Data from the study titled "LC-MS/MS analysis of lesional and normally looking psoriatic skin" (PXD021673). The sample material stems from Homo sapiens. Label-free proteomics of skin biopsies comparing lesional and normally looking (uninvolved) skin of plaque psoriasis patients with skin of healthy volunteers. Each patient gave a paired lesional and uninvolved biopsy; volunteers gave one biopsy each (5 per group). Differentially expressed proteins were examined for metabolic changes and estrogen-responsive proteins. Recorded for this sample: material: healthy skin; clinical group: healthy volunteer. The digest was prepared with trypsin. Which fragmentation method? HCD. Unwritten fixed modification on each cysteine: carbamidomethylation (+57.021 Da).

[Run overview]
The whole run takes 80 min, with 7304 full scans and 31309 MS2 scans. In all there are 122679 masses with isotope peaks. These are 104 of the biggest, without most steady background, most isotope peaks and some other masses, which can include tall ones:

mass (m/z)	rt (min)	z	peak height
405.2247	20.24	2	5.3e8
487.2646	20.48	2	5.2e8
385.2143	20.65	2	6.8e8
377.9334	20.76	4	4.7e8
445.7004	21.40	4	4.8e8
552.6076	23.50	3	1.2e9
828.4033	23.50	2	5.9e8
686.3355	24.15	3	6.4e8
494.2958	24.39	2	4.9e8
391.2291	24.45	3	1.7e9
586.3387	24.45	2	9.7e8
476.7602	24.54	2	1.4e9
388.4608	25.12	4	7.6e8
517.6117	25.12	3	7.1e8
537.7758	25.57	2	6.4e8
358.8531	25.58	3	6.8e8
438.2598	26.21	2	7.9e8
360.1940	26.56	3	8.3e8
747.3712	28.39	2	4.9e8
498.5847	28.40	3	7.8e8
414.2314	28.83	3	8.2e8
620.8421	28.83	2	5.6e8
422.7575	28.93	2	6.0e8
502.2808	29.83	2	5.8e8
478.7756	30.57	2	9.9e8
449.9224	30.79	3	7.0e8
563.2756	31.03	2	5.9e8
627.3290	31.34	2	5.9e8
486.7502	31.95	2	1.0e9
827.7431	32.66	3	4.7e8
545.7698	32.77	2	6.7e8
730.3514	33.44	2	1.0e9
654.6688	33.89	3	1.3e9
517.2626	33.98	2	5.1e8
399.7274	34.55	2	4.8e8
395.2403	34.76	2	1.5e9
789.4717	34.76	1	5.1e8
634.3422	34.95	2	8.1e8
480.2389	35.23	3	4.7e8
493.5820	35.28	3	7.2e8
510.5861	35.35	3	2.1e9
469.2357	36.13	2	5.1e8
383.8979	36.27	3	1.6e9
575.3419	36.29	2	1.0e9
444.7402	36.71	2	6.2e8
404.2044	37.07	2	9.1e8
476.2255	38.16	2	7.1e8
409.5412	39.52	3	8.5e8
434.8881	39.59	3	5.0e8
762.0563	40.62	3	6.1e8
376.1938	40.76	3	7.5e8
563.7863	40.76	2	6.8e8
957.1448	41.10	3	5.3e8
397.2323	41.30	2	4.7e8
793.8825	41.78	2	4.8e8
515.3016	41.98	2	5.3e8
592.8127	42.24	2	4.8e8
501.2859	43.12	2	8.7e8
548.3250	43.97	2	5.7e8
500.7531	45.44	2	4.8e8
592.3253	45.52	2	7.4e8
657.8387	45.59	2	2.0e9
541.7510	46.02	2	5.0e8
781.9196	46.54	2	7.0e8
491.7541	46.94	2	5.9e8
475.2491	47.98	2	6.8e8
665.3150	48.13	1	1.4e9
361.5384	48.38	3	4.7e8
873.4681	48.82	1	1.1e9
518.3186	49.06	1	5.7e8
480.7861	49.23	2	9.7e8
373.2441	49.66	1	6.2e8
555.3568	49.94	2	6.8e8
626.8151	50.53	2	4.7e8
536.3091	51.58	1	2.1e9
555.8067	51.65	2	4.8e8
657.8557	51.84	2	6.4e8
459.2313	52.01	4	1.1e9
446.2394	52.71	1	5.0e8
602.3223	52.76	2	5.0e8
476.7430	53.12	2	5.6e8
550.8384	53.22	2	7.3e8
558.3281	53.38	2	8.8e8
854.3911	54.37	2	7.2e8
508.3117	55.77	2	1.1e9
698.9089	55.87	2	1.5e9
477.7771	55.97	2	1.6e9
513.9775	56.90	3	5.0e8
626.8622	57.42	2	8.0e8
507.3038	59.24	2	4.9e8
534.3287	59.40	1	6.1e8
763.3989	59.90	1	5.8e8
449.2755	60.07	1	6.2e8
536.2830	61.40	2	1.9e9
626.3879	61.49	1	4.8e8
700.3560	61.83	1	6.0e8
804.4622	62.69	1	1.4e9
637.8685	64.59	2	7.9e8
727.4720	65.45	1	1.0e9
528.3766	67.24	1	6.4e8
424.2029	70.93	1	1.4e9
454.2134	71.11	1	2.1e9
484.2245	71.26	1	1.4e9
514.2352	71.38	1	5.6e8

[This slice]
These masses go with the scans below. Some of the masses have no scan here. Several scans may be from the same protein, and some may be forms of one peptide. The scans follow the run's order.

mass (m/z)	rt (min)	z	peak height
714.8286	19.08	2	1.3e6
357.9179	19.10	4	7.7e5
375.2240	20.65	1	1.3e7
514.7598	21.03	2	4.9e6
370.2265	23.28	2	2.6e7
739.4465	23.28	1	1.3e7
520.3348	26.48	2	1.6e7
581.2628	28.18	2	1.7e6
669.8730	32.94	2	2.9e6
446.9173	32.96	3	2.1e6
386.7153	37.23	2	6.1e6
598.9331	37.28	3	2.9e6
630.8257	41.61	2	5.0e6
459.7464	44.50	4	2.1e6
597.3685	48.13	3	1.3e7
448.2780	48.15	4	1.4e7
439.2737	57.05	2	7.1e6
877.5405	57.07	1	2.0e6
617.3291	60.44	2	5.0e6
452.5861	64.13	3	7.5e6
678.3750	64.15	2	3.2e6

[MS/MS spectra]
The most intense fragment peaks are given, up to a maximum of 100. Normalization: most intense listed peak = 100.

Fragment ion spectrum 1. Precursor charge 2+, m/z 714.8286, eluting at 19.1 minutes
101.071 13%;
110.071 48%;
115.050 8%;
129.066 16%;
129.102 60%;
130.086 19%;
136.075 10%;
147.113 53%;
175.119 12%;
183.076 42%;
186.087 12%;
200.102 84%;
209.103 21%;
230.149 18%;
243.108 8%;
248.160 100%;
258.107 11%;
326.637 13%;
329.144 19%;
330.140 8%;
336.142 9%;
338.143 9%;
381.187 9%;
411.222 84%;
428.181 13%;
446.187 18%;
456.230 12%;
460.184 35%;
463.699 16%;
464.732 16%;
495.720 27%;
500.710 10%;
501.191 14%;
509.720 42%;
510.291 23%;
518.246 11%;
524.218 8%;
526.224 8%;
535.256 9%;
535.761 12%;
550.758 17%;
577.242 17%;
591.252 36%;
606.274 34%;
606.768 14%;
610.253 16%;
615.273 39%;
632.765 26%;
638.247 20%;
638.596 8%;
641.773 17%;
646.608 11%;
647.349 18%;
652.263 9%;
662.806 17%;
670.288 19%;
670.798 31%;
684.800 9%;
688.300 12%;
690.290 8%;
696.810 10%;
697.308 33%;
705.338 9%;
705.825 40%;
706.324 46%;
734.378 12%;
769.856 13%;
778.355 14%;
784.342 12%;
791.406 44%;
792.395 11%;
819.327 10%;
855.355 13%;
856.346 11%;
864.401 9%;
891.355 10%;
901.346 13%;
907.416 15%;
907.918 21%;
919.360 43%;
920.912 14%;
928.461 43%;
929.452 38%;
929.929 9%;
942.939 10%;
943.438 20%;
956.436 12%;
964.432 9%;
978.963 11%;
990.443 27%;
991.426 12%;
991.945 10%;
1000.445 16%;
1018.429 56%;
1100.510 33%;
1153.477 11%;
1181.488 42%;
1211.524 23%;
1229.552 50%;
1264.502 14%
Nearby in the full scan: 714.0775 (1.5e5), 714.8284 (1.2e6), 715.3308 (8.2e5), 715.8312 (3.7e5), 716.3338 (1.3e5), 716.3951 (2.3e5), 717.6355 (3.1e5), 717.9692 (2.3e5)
Peak identities: 101.071 [imm(Q)], 110.071 [imm(H)], 129.102 [y1-H2O+], 130.086 [y1-NH3+], 136.075 [imm(Y)], 147.113 [y1+], 183.076 [b2-NH3+], 200.102 [b2+], 230.149 [y2-H2O+], 248.160 [y2+], 258.107 [int. QE], 329.144 [b3+], 381.187 [int. GSHV], 411.222 [y3+], 460.184 [b9++], 464.732 [y8++], 500.710 [b10-H2O++], 501.191 [b5+], 509.720 [b10++], 510.291 [y4+], 550.758 [y10++], 591.252 [b11++], 606.274 [y11-H2O++], 606.768 [y11-NH3++], 610.253 [a6+], 615.273 [y11++], 632.765 [b12-H2O++], 638.247 [b6+], 641.773 [b12++], 647.349 [y5+], 670.798 [y12-NH3++], 705.825 [parent-H2O++], 706.324 [parent-H2O++ M+1], 734.378 [y6+], 791.406 [y7+], 901.346 [b9-H2O+], 919.360 [b9+], 928.461 [y8+], 1018.429 [b10+], 1100.510 [y10+], 1181.488 [b11+], 1229.552 [y11+]
Top candidate: AQEGDHGSHVYTK, firm, 99%
From: Alpha-2-macroglobulin (A2M, P01023)

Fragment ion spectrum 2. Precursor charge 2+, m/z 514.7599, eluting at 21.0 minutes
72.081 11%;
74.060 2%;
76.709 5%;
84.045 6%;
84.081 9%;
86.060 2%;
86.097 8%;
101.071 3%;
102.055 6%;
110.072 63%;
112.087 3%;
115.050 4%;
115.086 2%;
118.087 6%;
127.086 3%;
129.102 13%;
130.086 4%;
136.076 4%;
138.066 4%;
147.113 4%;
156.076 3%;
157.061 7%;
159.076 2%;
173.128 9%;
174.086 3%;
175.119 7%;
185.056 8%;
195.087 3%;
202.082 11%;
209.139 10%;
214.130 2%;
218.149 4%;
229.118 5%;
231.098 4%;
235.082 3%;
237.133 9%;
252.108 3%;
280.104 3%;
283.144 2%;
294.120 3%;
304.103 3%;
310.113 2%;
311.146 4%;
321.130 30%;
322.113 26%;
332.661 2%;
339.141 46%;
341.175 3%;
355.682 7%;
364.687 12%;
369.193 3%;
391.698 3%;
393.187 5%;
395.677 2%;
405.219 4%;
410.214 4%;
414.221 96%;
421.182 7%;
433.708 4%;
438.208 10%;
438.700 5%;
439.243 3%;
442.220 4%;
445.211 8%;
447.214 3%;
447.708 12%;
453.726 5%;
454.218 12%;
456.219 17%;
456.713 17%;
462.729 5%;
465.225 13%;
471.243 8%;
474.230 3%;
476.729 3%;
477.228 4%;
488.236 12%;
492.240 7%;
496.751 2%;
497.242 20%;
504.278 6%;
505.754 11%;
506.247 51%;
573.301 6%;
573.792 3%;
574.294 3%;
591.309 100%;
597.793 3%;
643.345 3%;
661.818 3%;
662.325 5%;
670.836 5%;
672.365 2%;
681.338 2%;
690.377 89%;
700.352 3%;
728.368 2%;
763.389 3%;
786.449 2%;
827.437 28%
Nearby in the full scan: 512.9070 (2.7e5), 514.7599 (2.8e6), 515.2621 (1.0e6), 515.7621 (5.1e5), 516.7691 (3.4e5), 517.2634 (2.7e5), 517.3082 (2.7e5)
Peak identities: 72.081 [imm(V)], 74.060 [imm(T)], 84.045 [imm(E-H2O)], 102.055 [imm(E)], 110.072 [imm(H)], 112.087 [imm(R-NH3)], 118.087 [y1+], 174.086 [a2+], 185.056 [b2-NH3+], 202.082 [b2+], 209.139 [int. HV-CO], 229.118 [y2-H2O+], 231.098 [int. TE], 237.133 [int. HV], 252.108 [int. NH], 311.146 [a3+], 321.130 [b3-H2O+], 322.113 [b3-NH3+], 332.661 [b6-NH3++], 339.141 [b3+], 341.175 [b6++], 391.698 [b7++], 405.219 [y7-H2O++], 410.214 [a4+], 414.221 [y7++], 421.182 [b4-NH3+], 438.208 [b4+], 447.214 [b8-H2O++], 447.708 [b8-NH3++], 456.219 [b8++], 462.729 [y8-NH3++], 471.243 [y8++], 474.230 [int. SRTE], 504.278 [y4+], 505.754 [parent-H2O++], 506.247 [parent-NH3++], 573.301 [y5-H2O+], 591.309 [y5+], 672.365 [y6-H2O+], 681.338 [b6+], 690.377 [y6+], 827.437 [y7+]
Top candidate: SNHVSRTEV, firm, 99%
From: Alpha-2-macroglobulin (A2M, P01023)

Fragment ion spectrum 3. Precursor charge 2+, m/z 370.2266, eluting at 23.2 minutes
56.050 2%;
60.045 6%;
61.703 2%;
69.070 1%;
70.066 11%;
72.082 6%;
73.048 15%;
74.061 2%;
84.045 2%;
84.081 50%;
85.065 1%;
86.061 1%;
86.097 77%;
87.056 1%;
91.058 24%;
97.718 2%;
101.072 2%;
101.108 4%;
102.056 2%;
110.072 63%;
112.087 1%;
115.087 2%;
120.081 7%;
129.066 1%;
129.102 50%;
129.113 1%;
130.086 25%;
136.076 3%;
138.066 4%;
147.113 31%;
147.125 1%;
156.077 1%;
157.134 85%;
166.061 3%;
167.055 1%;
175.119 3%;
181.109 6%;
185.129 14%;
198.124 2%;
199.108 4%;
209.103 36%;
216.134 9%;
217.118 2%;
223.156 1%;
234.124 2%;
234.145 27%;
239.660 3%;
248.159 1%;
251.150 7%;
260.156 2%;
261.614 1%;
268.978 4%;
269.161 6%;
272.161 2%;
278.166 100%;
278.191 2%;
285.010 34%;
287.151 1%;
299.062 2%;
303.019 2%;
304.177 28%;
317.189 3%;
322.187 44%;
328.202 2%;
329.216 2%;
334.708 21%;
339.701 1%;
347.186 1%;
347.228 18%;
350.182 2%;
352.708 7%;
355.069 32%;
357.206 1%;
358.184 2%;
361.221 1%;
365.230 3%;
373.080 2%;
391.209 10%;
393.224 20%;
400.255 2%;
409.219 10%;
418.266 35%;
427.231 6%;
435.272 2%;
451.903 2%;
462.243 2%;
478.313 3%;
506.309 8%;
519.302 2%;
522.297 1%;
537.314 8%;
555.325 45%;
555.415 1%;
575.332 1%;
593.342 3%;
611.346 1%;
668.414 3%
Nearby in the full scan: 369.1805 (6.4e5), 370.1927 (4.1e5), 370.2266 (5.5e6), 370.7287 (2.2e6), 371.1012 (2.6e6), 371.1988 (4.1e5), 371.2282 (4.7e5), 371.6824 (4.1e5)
Peak identities: 60.045 [imm(S)], 84.081 [imm(K-NH3)], 86.097 [imm(L/I)], 101.108 [imm(K)], 110.072 [imm(H)], 129.102 [y1-H2O+], 130.086 [y1-NH3+], 147.113 [y1+], 157.134 [a2+], 181.109 [int. HA-CO], 185.129 [b2+], 209.103 [int. HA], 216.134 [y2-H2O+], 217.118 [y2-NH3+], 223.156 [int. LH-CO], 234.145 [y2+], 251.150 [int. LH], 269.161 [y5-H2O++], 272.161 [int. ALS], 278.166 [y5++], 304.177 [b3-H2O+], 322.187 [b3+], 329.216 [y3-H2O+], 334.708 [y6++], 347.228 [y3+], 361.221 [parent-H2O++], 365.230 [a4+], 393.224 [b4+], 400.255 [y4-H2O+], 409.219 [int. HALS], 418.266 [y4+], 435.272 [int. LHAL], 478.313 [a5+], 506.309 [b5+], 537.314 [y5-H2O+], 555.325 [y5+], 575.332 [b6-H2O+], 593.342 [b6+], 668.414 [y6+]
Top candidate: ALHALSK, firm, 99%
From: Alpha-2-macroglobulin (A2M, P01023)

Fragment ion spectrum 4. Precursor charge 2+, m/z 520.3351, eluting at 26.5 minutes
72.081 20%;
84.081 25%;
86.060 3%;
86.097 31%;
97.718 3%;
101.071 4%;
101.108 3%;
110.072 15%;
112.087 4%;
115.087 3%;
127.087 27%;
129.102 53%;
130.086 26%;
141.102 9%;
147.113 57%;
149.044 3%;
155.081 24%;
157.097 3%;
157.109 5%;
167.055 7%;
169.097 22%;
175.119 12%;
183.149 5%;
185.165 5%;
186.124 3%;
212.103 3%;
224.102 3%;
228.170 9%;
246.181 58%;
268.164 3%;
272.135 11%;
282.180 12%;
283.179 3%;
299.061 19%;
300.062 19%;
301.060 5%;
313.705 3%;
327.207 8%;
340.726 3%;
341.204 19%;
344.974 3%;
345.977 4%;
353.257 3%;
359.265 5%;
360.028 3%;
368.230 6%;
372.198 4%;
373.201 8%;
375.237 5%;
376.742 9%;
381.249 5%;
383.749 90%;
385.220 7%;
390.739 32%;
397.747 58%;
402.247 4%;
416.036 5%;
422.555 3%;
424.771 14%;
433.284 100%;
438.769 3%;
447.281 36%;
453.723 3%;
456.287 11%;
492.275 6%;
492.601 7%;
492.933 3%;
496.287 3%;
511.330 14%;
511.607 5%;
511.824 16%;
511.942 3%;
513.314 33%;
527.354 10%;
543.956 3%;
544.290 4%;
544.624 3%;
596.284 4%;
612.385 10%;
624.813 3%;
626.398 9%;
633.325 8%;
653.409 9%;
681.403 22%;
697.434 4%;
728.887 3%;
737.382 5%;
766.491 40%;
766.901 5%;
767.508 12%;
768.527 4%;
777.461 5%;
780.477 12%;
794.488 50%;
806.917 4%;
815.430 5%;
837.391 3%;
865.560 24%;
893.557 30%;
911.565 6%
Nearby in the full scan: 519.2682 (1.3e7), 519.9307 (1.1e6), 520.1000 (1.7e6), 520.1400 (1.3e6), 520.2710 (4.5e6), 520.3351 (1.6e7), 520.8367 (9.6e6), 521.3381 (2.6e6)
Peak identities: 72.081 [imm(V)], 84.081 [imm(K-NH3)], 86.097 [imm(L/I)], 101.108 [imm(K)], 112.087 [imm(R-NH3)], 129.102 [y1-H2O+], 130.086 [y1-NH3+], 141.102 [int. PA-CO], 147.113 [y1+], 169.097 [int. PA], 228.170 [y2-H2O+], 246.181 [y2+], 272.135 [b2+], 282.180 [int. PAI], 341.204 [b6++], 359.265 [y3+], 381.249 [int. PAIV], 385.220 [b3+], 397.747 [b7++], 438.769 [b8-NH3++], 447.281 [b8++], 496.287 [b4-NH3+], 511.330 [parent-H2O++], 511.824 [parent-NH3++], 513.314 [b4+], 527.354 [y5+], 653.409 [a6+], 681.403 [b6+], 766.491 [a7+], 768.527 [y7+], 777.461 [b7-NH3+], 794.488 [b7+], 865.560 [a8+], 893.557 [b8+]
Top candidate: RDLKPAIVK, firm, 98%
From: Alpha-2-macroglobulin (A2M, P01023)

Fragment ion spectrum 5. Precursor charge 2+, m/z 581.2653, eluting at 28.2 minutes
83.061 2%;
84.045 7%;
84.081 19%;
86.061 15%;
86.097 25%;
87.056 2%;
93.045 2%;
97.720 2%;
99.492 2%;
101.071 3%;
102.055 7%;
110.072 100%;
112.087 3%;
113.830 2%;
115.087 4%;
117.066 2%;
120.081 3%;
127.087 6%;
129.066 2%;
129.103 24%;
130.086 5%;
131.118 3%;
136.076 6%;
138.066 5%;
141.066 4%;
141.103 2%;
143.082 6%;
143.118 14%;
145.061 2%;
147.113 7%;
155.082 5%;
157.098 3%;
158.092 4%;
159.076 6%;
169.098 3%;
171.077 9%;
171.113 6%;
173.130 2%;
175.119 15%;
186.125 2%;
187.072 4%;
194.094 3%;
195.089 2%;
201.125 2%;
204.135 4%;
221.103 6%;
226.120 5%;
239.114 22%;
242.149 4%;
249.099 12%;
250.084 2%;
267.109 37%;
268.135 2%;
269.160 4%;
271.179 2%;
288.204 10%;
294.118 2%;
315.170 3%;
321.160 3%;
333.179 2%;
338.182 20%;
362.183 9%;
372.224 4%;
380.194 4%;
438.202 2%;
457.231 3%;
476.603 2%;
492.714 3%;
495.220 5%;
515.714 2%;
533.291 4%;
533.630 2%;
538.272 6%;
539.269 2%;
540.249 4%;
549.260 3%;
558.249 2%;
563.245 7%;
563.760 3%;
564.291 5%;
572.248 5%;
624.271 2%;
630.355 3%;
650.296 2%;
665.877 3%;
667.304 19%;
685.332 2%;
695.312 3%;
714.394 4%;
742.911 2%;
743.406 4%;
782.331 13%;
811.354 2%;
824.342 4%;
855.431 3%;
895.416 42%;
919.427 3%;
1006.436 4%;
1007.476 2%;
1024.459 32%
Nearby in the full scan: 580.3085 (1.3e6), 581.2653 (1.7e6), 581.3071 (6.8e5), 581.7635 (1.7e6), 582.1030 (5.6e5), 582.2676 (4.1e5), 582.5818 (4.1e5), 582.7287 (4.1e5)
Peak identities: 84.045 [imm(E-H2O)], 86.097 [imm(L/I)], 102.055 [imm(E)], 110.072 [imm(H)], 112.087 [imm(R-NH3)], 136.076 [imm(Y)], 158.092 [y1-NH3+], 175.119 [y1+], 239.114 [a2+], 249.099 [b2-H2O+], 267.109 [b2+], 321.160 [y2-NH3+], 338.182 [y2+], 362.183 [b3-H2O+], 380.194 [b3+], 495.220 [b4+], 667.304 [y5+], 782.331 [y6+], 824.342 [b7+], 895.416 [y7+], 1024.459 [y8+]
Top candidate: HELDEAEYR, firm, 99%
From: Proteasome activator complex subunit 1 (PSME1, Q06323)

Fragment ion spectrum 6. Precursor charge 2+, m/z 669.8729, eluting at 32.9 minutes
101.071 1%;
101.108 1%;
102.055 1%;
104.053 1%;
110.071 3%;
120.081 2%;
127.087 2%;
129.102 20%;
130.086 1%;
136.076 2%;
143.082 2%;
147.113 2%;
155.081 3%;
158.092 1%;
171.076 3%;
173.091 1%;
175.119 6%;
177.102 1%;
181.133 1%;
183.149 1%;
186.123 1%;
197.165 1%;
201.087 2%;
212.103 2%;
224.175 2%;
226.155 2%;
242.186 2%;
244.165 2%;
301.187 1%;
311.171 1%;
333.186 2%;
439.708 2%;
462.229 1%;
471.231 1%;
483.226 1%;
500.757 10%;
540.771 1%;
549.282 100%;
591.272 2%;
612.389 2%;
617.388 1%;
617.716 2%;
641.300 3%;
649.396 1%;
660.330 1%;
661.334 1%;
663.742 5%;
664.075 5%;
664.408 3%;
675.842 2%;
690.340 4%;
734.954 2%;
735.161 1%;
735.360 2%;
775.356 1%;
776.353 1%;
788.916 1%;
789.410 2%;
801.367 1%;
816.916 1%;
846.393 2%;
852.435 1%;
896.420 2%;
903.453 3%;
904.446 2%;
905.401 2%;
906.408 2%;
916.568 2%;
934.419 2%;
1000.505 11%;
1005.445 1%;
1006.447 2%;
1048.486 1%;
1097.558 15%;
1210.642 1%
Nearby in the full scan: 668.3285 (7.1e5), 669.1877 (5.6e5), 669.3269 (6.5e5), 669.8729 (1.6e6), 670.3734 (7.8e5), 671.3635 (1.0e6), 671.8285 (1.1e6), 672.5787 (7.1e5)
Peak identities: 101.108 [a1+], 102.055 [imm(E)], 158.092 [y1-NH3+], 175.119 [y1+], 212.103 [int. PN], 224.175 [b2-H2O+], 242.186 [b2+], 311.171 [int. PNV], 333.186 [y3+], 462.229 [y4+], 500.757 [y9++], 540.771 [y10-NH3++], 549.282 [y10++], 591.272 [y5+], 649.396 [b6+], 690.340 [y6+], 789.410 [y7+], 903.453 [y8+], 1000.505 [y9+], 1097.558 [y10+], 1210.642 [y11+]
Top candidate: KLPPNVVEESAR, firm, 99%
From: Alpha-2-macroglobulin (A2M, P01023)

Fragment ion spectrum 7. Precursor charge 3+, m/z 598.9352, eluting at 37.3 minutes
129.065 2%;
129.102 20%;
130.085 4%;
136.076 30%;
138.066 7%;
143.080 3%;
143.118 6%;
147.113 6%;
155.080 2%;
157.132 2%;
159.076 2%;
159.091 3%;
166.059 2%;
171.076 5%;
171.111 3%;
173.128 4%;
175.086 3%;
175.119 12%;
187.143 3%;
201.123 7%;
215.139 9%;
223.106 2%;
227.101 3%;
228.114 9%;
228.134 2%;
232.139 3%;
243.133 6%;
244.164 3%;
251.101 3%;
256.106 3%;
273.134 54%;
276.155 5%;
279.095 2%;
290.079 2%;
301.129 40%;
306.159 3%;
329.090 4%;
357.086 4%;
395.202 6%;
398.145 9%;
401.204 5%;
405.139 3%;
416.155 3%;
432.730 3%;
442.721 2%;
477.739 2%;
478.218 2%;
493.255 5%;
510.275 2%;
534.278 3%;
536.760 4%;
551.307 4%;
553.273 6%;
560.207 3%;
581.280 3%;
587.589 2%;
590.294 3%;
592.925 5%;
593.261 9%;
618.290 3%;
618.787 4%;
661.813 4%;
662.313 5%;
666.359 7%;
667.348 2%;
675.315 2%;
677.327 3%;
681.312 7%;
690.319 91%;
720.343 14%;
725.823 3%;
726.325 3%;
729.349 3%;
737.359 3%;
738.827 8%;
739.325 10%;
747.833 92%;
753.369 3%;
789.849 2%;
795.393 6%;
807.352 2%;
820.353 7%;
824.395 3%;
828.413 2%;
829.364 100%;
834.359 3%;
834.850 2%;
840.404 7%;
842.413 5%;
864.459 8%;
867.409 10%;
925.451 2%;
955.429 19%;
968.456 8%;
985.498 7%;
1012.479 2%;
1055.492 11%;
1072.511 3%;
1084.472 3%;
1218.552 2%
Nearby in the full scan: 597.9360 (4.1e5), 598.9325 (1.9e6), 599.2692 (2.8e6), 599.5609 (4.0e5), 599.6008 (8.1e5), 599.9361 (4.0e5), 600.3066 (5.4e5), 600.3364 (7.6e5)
Peak identities: 136.076 [imm(Y)], 175.119 [y1+], 223.106 [int. SY-CO], 232.139 [y2+], 251.101 [int. SY], 273.134 [a2+], 276.155 [y4++], 279.095 [int. YD], 301.129 [b2+], 395.202 [y3+], 398.145 [b3-H2O+], 416.155 [b3+], 442.721 [y7++], 534.278 [y4-NH3+], 536.760 [y9++], 551.307 [y4+], 560.207 [b5+], 592.925 [parent-H2O+++], 593.261 [parent-NH3+++], 618.290 [y10++], 618.787 [y10++ M+1], 661.813 [y11++], 662.313 [y11++ M+1], 681.312 [y12-H2O++], 690.319 [y12++], 720.343 [y6-NH3+], 737.359 [y6+], 738.827 [y13-H2O++], 739.325 [y13-NH3++], 747.833 [y13++], 820.353 [y14-H2O++], 829.364 [y14++], 867.409 [y7-NH3+], 968.456 [y8-NH3+], 1055.492 [y9-NH3+], 1072.511 [y9+], 1218.552 [y10-NH3+]
Top candidate: HYDGSYSTFGERYGR, firm, 99%
From: Alpha-2-macroglobulin (A2M, P01023)

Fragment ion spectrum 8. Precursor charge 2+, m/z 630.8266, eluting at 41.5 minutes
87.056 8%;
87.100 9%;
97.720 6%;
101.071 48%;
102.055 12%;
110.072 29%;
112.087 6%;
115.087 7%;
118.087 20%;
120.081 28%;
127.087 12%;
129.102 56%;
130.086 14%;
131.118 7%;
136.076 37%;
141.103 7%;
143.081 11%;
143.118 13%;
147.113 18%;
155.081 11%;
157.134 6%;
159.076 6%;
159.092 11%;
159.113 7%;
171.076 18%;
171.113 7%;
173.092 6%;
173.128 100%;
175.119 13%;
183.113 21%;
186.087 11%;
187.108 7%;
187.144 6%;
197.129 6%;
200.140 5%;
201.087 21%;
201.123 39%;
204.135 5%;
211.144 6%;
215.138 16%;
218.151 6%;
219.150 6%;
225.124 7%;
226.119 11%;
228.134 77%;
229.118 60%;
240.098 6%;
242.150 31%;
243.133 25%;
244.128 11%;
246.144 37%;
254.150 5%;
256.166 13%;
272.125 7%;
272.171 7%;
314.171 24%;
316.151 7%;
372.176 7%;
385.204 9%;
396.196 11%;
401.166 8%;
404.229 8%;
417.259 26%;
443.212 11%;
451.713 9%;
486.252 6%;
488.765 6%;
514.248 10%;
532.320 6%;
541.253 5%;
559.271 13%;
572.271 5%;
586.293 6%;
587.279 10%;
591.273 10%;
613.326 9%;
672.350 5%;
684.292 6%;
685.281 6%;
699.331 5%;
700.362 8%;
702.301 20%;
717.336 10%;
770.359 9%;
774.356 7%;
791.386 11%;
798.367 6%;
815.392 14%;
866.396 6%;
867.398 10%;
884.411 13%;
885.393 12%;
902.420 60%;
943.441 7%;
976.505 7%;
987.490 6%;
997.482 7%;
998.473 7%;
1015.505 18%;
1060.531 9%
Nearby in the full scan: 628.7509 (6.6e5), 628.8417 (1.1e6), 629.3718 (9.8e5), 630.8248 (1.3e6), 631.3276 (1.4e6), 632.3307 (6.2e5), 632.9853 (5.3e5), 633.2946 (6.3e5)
Peak identities: 101.071 [imm(Q)], 118.087 [y1+], 173.128 [a2+], 183.113 [b2-H2O+], 201.123 [b2+], 228.134 [y2-H2O+], 229.118 [y2-NH3+], 246.144 [y2+], 316.151 [b3+], 451.713 [b9++], 559.271 [b5+], 699.331 [b7-H2O+], 717.336 [b7+], 774.356 [b8+], 884.411 [b9-H2O+], 885.393 [b9-NH3+], 902.420 [b9+], 998.473 [b10-NH3+], 1015.505 [b10+], 1060.531 [y10+]
Top candidate: SLDKDGTGQIQV, firm, 99%
From: Calpain small subunit 1 (CAPNS1, P04632)

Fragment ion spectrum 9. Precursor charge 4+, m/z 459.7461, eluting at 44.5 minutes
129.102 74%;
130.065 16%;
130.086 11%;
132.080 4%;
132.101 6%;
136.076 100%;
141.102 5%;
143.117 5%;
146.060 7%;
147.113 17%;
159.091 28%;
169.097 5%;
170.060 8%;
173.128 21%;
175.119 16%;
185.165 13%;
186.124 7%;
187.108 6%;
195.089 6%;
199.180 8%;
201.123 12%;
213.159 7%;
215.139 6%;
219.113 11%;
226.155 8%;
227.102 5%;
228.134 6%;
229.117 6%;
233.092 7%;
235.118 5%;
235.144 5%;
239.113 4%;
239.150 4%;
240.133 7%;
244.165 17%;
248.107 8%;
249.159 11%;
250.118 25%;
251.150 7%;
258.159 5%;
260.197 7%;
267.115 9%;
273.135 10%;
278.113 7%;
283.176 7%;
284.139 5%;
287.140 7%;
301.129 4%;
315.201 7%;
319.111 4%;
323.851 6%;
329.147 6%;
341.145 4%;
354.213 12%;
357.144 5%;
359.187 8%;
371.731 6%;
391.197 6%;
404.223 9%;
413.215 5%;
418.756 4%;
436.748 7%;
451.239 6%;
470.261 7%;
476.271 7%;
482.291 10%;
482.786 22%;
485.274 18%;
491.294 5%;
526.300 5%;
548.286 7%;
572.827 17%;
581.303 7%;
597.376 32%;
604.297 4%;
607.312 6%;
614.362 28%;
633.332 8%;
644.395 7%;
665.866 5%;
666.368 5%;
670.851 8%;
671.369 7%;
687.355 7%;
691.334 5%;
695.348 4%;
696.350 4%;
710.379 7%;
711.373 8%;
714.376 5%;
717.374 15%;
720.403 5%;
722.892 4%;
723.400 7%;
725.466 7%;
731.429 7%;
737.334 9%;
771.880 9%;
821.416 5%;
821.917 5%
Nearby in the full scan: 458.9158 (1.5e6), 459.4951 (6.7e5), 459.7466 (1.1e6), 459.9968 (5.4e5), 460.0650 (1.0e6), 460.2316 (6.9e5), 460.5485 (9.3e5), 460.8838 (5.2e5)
Peak identities: nothing assigned
Top candidate: unidentified

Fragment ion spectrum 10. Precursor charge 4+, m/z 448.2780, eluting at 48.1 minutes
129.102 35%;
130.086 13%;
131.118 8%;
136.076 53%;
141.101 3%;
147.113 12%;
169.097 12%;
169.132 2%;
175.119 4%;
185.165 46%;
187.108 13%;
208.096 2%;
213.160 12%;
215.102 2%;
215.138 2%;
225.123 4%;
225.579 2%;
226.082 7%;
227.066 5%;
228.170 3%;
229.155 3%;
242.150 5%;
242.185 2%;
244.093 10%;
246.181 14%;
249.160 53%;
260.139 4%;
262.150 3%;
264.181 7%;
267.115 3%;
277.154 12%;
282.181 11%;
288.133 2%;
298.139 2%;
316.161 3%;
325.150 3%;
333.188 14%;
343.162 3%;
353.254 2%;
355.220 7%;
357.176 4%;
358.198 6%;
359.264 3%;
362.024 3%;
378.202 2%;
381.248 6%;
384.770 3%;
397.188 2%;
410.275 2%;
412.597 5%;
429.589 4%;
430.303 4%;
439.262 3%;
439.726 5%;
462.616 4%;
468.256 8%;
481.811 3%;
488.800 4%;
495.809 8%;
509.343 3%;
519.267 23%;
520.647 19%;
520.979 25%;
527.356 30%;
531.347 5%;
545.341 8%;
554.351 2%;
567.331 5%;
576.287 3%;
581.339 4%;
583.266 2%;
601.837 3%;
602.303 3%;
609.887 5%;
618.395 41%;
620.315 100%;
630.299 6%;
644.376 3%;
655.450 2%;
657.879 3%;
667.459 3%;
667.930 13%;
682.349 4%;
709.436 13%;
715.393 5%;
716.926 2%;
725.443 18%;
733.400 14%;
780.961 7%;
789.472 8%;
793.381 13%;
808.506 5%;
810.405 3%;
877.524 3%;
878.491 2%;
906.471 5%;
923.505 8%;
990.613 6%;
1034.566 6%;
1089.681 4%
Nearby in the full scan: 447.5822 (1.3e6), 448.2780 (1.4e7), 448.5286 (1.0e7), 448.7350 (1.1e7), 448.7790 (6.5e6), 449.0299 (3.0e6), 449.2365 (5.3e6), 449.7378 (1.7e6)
Compared with scan 4, this peptide measures about 750.43 Da heavier. Shared peaks include scan 4's y1+, y2+, y3+ and y5+.
Peak identities: 129.102 [y1-H2O+], 130.086 [y1-NH3+], 147.113 [y1+], 185.165 [a2+], 213.160 [b2+], 228.170 [y2-H2O+], 229.155 [y2-NH3+], 246.181 [y2+], 264.181 [y5++], 282.181 [int. PAI], 343.162 [int. QDV], 357.176 [int. LQD], 359.264 [y3+], 381.248 [int. PAIV], 384.770 [y7++], 410.275 [int. LKPA], 412.597 [y11+++], 430.303 [y4+], 468.256 [int. PVRD], 527.356 [y5+], 581.339 [int. PVRDL], 609.887 [y11-NH3++], 618.395 [y11++], 655.450 [y6+], 667.930 [y12++], 709.436 [int. PVRDLK], 716.926 [y13-NH3++], 725.443 [y13++], 780.961 [y14-NH3++], 789.472 [y14++]
Top candidate: VLQDVPVRDLKPAIVK, firm, 99%
From: Alpha-2-macroglobulin (A2M, P01023)

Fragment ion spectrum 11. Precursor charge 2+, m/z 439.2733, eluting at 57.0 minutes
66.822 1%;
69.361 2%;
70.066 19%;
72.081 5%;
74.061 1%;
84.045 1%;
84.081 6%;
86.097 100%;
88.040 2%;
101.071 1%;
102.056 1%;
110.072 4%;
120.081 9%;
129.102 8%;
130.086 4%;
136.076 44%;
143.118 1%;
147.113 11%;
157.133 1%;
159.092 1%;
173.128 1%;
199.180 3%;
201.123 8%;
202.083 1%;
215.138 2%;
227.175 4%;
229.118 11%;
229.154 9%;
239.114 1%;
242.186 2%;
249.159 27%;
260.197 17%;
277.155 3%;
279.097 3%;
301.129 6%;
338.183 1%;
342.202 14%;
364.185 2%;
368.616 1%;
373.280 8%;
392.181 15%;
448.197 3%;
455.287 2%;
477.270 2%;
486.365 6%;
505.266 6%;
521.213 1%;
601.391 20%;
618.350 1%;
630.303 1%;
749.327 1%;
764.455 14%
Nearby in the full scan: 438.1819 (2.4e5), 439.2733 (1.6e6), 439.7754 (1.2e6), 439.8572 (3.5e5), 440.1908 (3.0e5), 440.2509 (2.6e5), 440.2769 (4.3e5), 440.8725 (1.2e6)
Peak identities: 84.081 [imm(K-NH3)], 86.097 [imm(L/I)], 88.040 [imm(D)], 129.102 [y1-H2O+], 130.086 [y1-NH3+], 136.076 [imm(Y)], 147.113 [y1+], 199.180 [int. II-CO], 201.123 [int. DI-CO], 227.175 [int. II], 229.118 [int. DI], 242.186 [y2-H2O+], 249.159 [a2+], 260.197 [y2+], 277.155 [b2+], 279.097 [int. YD], 342.202 [int. DII], 364.185 [a3+], 373.280 [y3+], 392.181 [b3+], 455.287 [int. DIIL], 477.270 [a4+], 486.365 [y4+], 505.266 [b4+], 601.391 [y5+], 618.350 [b5+], 764.455 [y6+]
Top candidate: LYDIILK, firm, 99%
From: Proteasome activator complex subunit 1 (PSME1, Q06323)

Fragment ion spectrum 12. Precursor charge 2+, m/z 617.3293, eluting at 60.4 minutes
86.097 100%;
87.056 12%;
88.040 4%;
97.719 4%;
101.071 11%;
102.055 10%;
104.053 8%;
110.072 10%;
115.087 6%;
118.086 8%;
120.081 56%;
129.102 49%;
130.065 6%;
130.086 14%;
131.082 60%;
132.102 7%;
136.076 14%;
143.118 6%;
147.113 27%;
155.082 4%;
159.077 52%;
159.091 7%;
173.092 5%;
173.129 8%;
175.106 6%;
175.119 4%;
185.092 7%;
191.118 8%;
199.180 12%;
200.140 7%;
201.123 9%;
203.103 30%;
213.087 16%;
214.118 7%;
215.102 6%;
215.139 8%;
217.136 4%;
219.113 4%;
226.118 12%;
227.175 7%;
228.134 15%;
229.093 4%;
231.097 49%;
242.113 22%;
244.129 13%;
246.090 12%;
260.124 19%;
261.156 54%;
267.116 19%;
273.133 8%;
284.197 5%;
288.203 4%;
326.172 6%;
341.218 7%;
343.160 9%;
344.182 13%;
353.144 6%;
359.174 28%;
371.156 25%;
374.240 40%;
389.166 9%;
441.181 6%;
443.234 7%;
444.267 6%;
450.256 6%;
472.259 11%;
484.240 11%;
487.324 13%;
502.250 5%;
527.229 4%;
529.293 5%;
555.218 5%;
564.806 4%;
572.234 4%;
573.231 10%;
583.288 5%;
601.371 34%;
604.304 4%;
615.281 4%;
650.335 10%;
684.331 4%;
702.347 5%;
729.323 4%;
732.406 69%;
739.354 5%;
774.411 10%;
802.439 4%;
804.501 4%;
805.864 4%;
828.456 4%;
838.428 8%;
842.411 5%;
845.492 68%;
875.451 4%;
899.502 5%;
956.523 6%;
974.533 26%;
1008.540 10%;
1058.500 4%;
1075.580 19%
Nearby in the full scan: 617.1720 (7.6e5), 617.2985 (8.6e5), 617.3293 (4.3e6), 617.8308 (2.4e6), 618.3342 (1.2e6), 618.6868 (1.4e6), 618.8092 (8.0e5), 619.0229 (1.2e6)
Peak identities: 86.097 [imm(L/I)], 87.056 [imm(N)], 102.055 [imm(E)], 104.053 [imm(M)], 129.102 [y1-H2O+], 130.086 [y1-NH3+], 131.082 [a2+], 147.113 [y1+], 155.082 [int. AT-H2O], 159.077 [b2+], 173.092 [int. AT], 199.180 [int. IL-CO], 200.140 [int. NI-CO], 203.103 [int. TE-CO], 213.087 [int. TE-H2O], 227.175 [int. IL], 228.134 [int. NI], 231.097 [int. TE], 242.113 [b3-H2O+], 244.129 [y2-NH3+], 246.090 [int. MN], 260.124 [b3+], 261.156 [y2+], 326.172 [int. TEL-H2O], 341.218 [int. NIL], 344.182 [int. TEL], 359.174 [int. LMN], 371.156 [b4-H2O+], 374.240 [y3+], 389.166 [b4+], 472.259 [int. LMNI], 484.240 [b5-H2O+], 487.324 [y4+], 502.250 [b5+], 529.293 [y9-H2O++], 564.806 [y10-H2O++], 601.371 [y5+], 615.281 [b6-H2O+], 729.323 [b7-H2O+], 732.406 [y6+], 842.411 [b8-H2O+], 845.492 [y7+], 956.523 [y8-H2O+], 974.533 [y8+], 1075.580 [y9+]
Top candidate: SATELMNILNK, firm, 99%
From: Calpain small subunit 1 (CAPNS1, P04632)

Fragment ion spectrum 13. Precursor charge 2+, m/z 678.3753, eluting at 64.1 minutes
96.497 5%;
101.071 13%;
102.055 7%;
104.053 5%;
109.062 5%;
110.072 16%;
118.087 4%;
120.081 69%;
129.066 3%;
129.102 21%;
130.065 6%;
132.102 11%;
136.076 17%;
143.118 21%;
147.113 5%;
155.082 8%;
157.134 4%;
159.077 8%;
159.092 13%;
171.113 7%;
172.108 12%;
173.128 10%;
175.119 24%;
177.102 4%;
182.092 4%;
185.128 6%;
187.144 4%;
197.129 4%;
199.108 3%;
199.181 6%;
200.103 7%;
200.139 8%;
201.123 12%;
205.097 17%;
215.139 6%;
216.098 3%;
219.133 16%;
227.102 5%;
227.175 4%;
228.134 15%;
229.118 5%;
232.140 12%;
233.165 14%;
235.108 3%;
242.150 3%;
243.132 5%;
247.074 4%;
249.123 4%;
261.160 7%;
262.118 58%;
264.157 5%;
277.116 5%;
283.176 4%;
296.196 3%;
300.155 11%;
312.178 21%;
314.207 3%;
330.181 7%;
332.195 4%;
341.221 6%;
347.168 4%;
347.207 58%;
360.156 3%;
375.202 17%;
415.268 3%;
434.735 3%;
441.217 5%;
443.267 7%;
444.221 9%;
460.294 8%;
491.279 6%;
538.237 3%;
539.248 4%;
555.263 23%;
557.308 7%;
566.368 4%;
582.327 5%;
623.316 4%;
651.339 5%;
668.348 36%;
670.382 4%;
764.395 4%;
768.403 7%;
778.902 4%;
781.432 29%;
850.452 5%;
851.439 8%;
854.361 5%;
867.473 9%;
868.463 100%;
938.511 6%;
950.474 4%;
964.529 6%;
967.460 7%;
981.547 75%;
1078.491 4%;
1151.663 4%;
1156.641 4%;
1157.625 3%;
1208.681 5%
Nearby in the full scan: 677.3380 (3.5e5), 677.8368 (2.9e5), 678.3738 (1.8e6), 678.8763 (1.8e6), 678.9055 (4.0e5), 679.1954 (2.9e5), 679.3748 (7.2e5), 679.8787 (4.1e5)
Peak identities: 102.055 [imm(E)], 110.072 [imm(H)], 120.081 [imm(F)], 143.118 [int. GI-CO], 171.113 [int. GI], 173.128 [int. LS-CO], 175.119 [y1+], 177.102 [a2+], 199.181 [int. IL-CO], 200.139 [int. IN-CO], 201.123 [int. LS], 205.097 [b2+], 227.175 [int. IL], 228.134 [int. IN], 262.118 [b3+], 296.196 [int. ILS-H2O], 312.178 [y2+], 314.207 [int. ILS], 341.221 [int. LIN], 347.207 [a4+], 375.202 [b4+], 434.735 [y7++], 441.217 [y3+], 491.279 [y8++], 538.237 [y4-NH3+], 555.263 [y4+], 557.308 [b6-H2O+], 668.348 [y5+], 781.432 [y6+], 850.452 [y7-H2O+], 851.439 [y7-NH3+], 868.463 [y7+], 964.529 [y8-NH3+], 981.547 [y8+], 1151.663 [y10+], 1208.681 [y11+]
Top candidate: FGGILSLINEHR, firm, 99%
From: Tripeptidyl-peptidase 1 (TPP1, O14773)

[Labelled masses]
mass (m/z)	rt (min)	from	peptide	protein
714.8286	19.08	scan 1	AQEGDHGSHVYTK	A2M
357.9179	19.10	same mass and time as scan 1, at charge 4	AQEGDHGSHVYTK	A2M
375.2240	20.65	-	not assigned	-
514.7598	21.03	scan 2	SNHVSRTEV	A2M
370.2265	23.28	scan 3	ALHALSK	A2M
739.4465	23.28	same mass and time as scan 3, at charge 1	ALHALSK	A2M
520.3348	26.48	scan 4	RDLKPAIVK	A2M
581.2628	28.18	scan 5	HELDEAEYR	PSME1
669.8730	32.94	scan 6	KLPPNVVEESAR	A2M
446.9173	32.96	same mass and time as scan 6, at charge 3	KLPPNVVEESAR	A2M
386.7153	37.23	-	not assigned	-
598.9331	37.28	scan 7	HYDGSYSTFGERYGR	A2M
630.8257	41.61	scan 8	SLDKDGTGQIQV	CAPNS1
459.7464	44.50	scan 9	not assigned	-
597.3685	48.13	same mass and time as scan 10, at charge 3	VLQDVPVRDLKPAIVK	A2M
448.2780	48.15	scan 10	VLQDVPVRDLKPAIVK	A2M
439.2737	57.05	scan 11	LYDIILK	PSME1
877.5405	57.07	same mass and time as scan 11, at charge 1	LYDIILK	PSME1
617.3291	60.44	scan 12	SATELMNILNK	CAPNS1
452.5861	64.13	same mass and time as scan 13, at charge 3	FGGILSLINEHR	TPP1
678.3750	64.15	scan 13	FGGILSLINEHR	TPP1

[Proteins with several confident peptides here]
- Scans 1, 2, 3, 4, 6, 7 and 10: 7 peptides of Alpha-2-macroglobulin (A2M, P01023). These scans cover residues 934-945, 1020-1034, 1135-1147, 1257-1263, 1402-1410 and 1433-1448 of its 1474 residues.
- Scans 5 and 11: 2 peptides of Proteasome activator complex subunit 1 (PSME1, Q06323). These scans cover residues 202-210 and 226-232 of its 249 residues.
- Scans 8 and 12: 2 peptides of Calpain small subunit 1 (CAPNS1, P04632). These scans cover residues 116-126 and 245-256 of its 268 residues.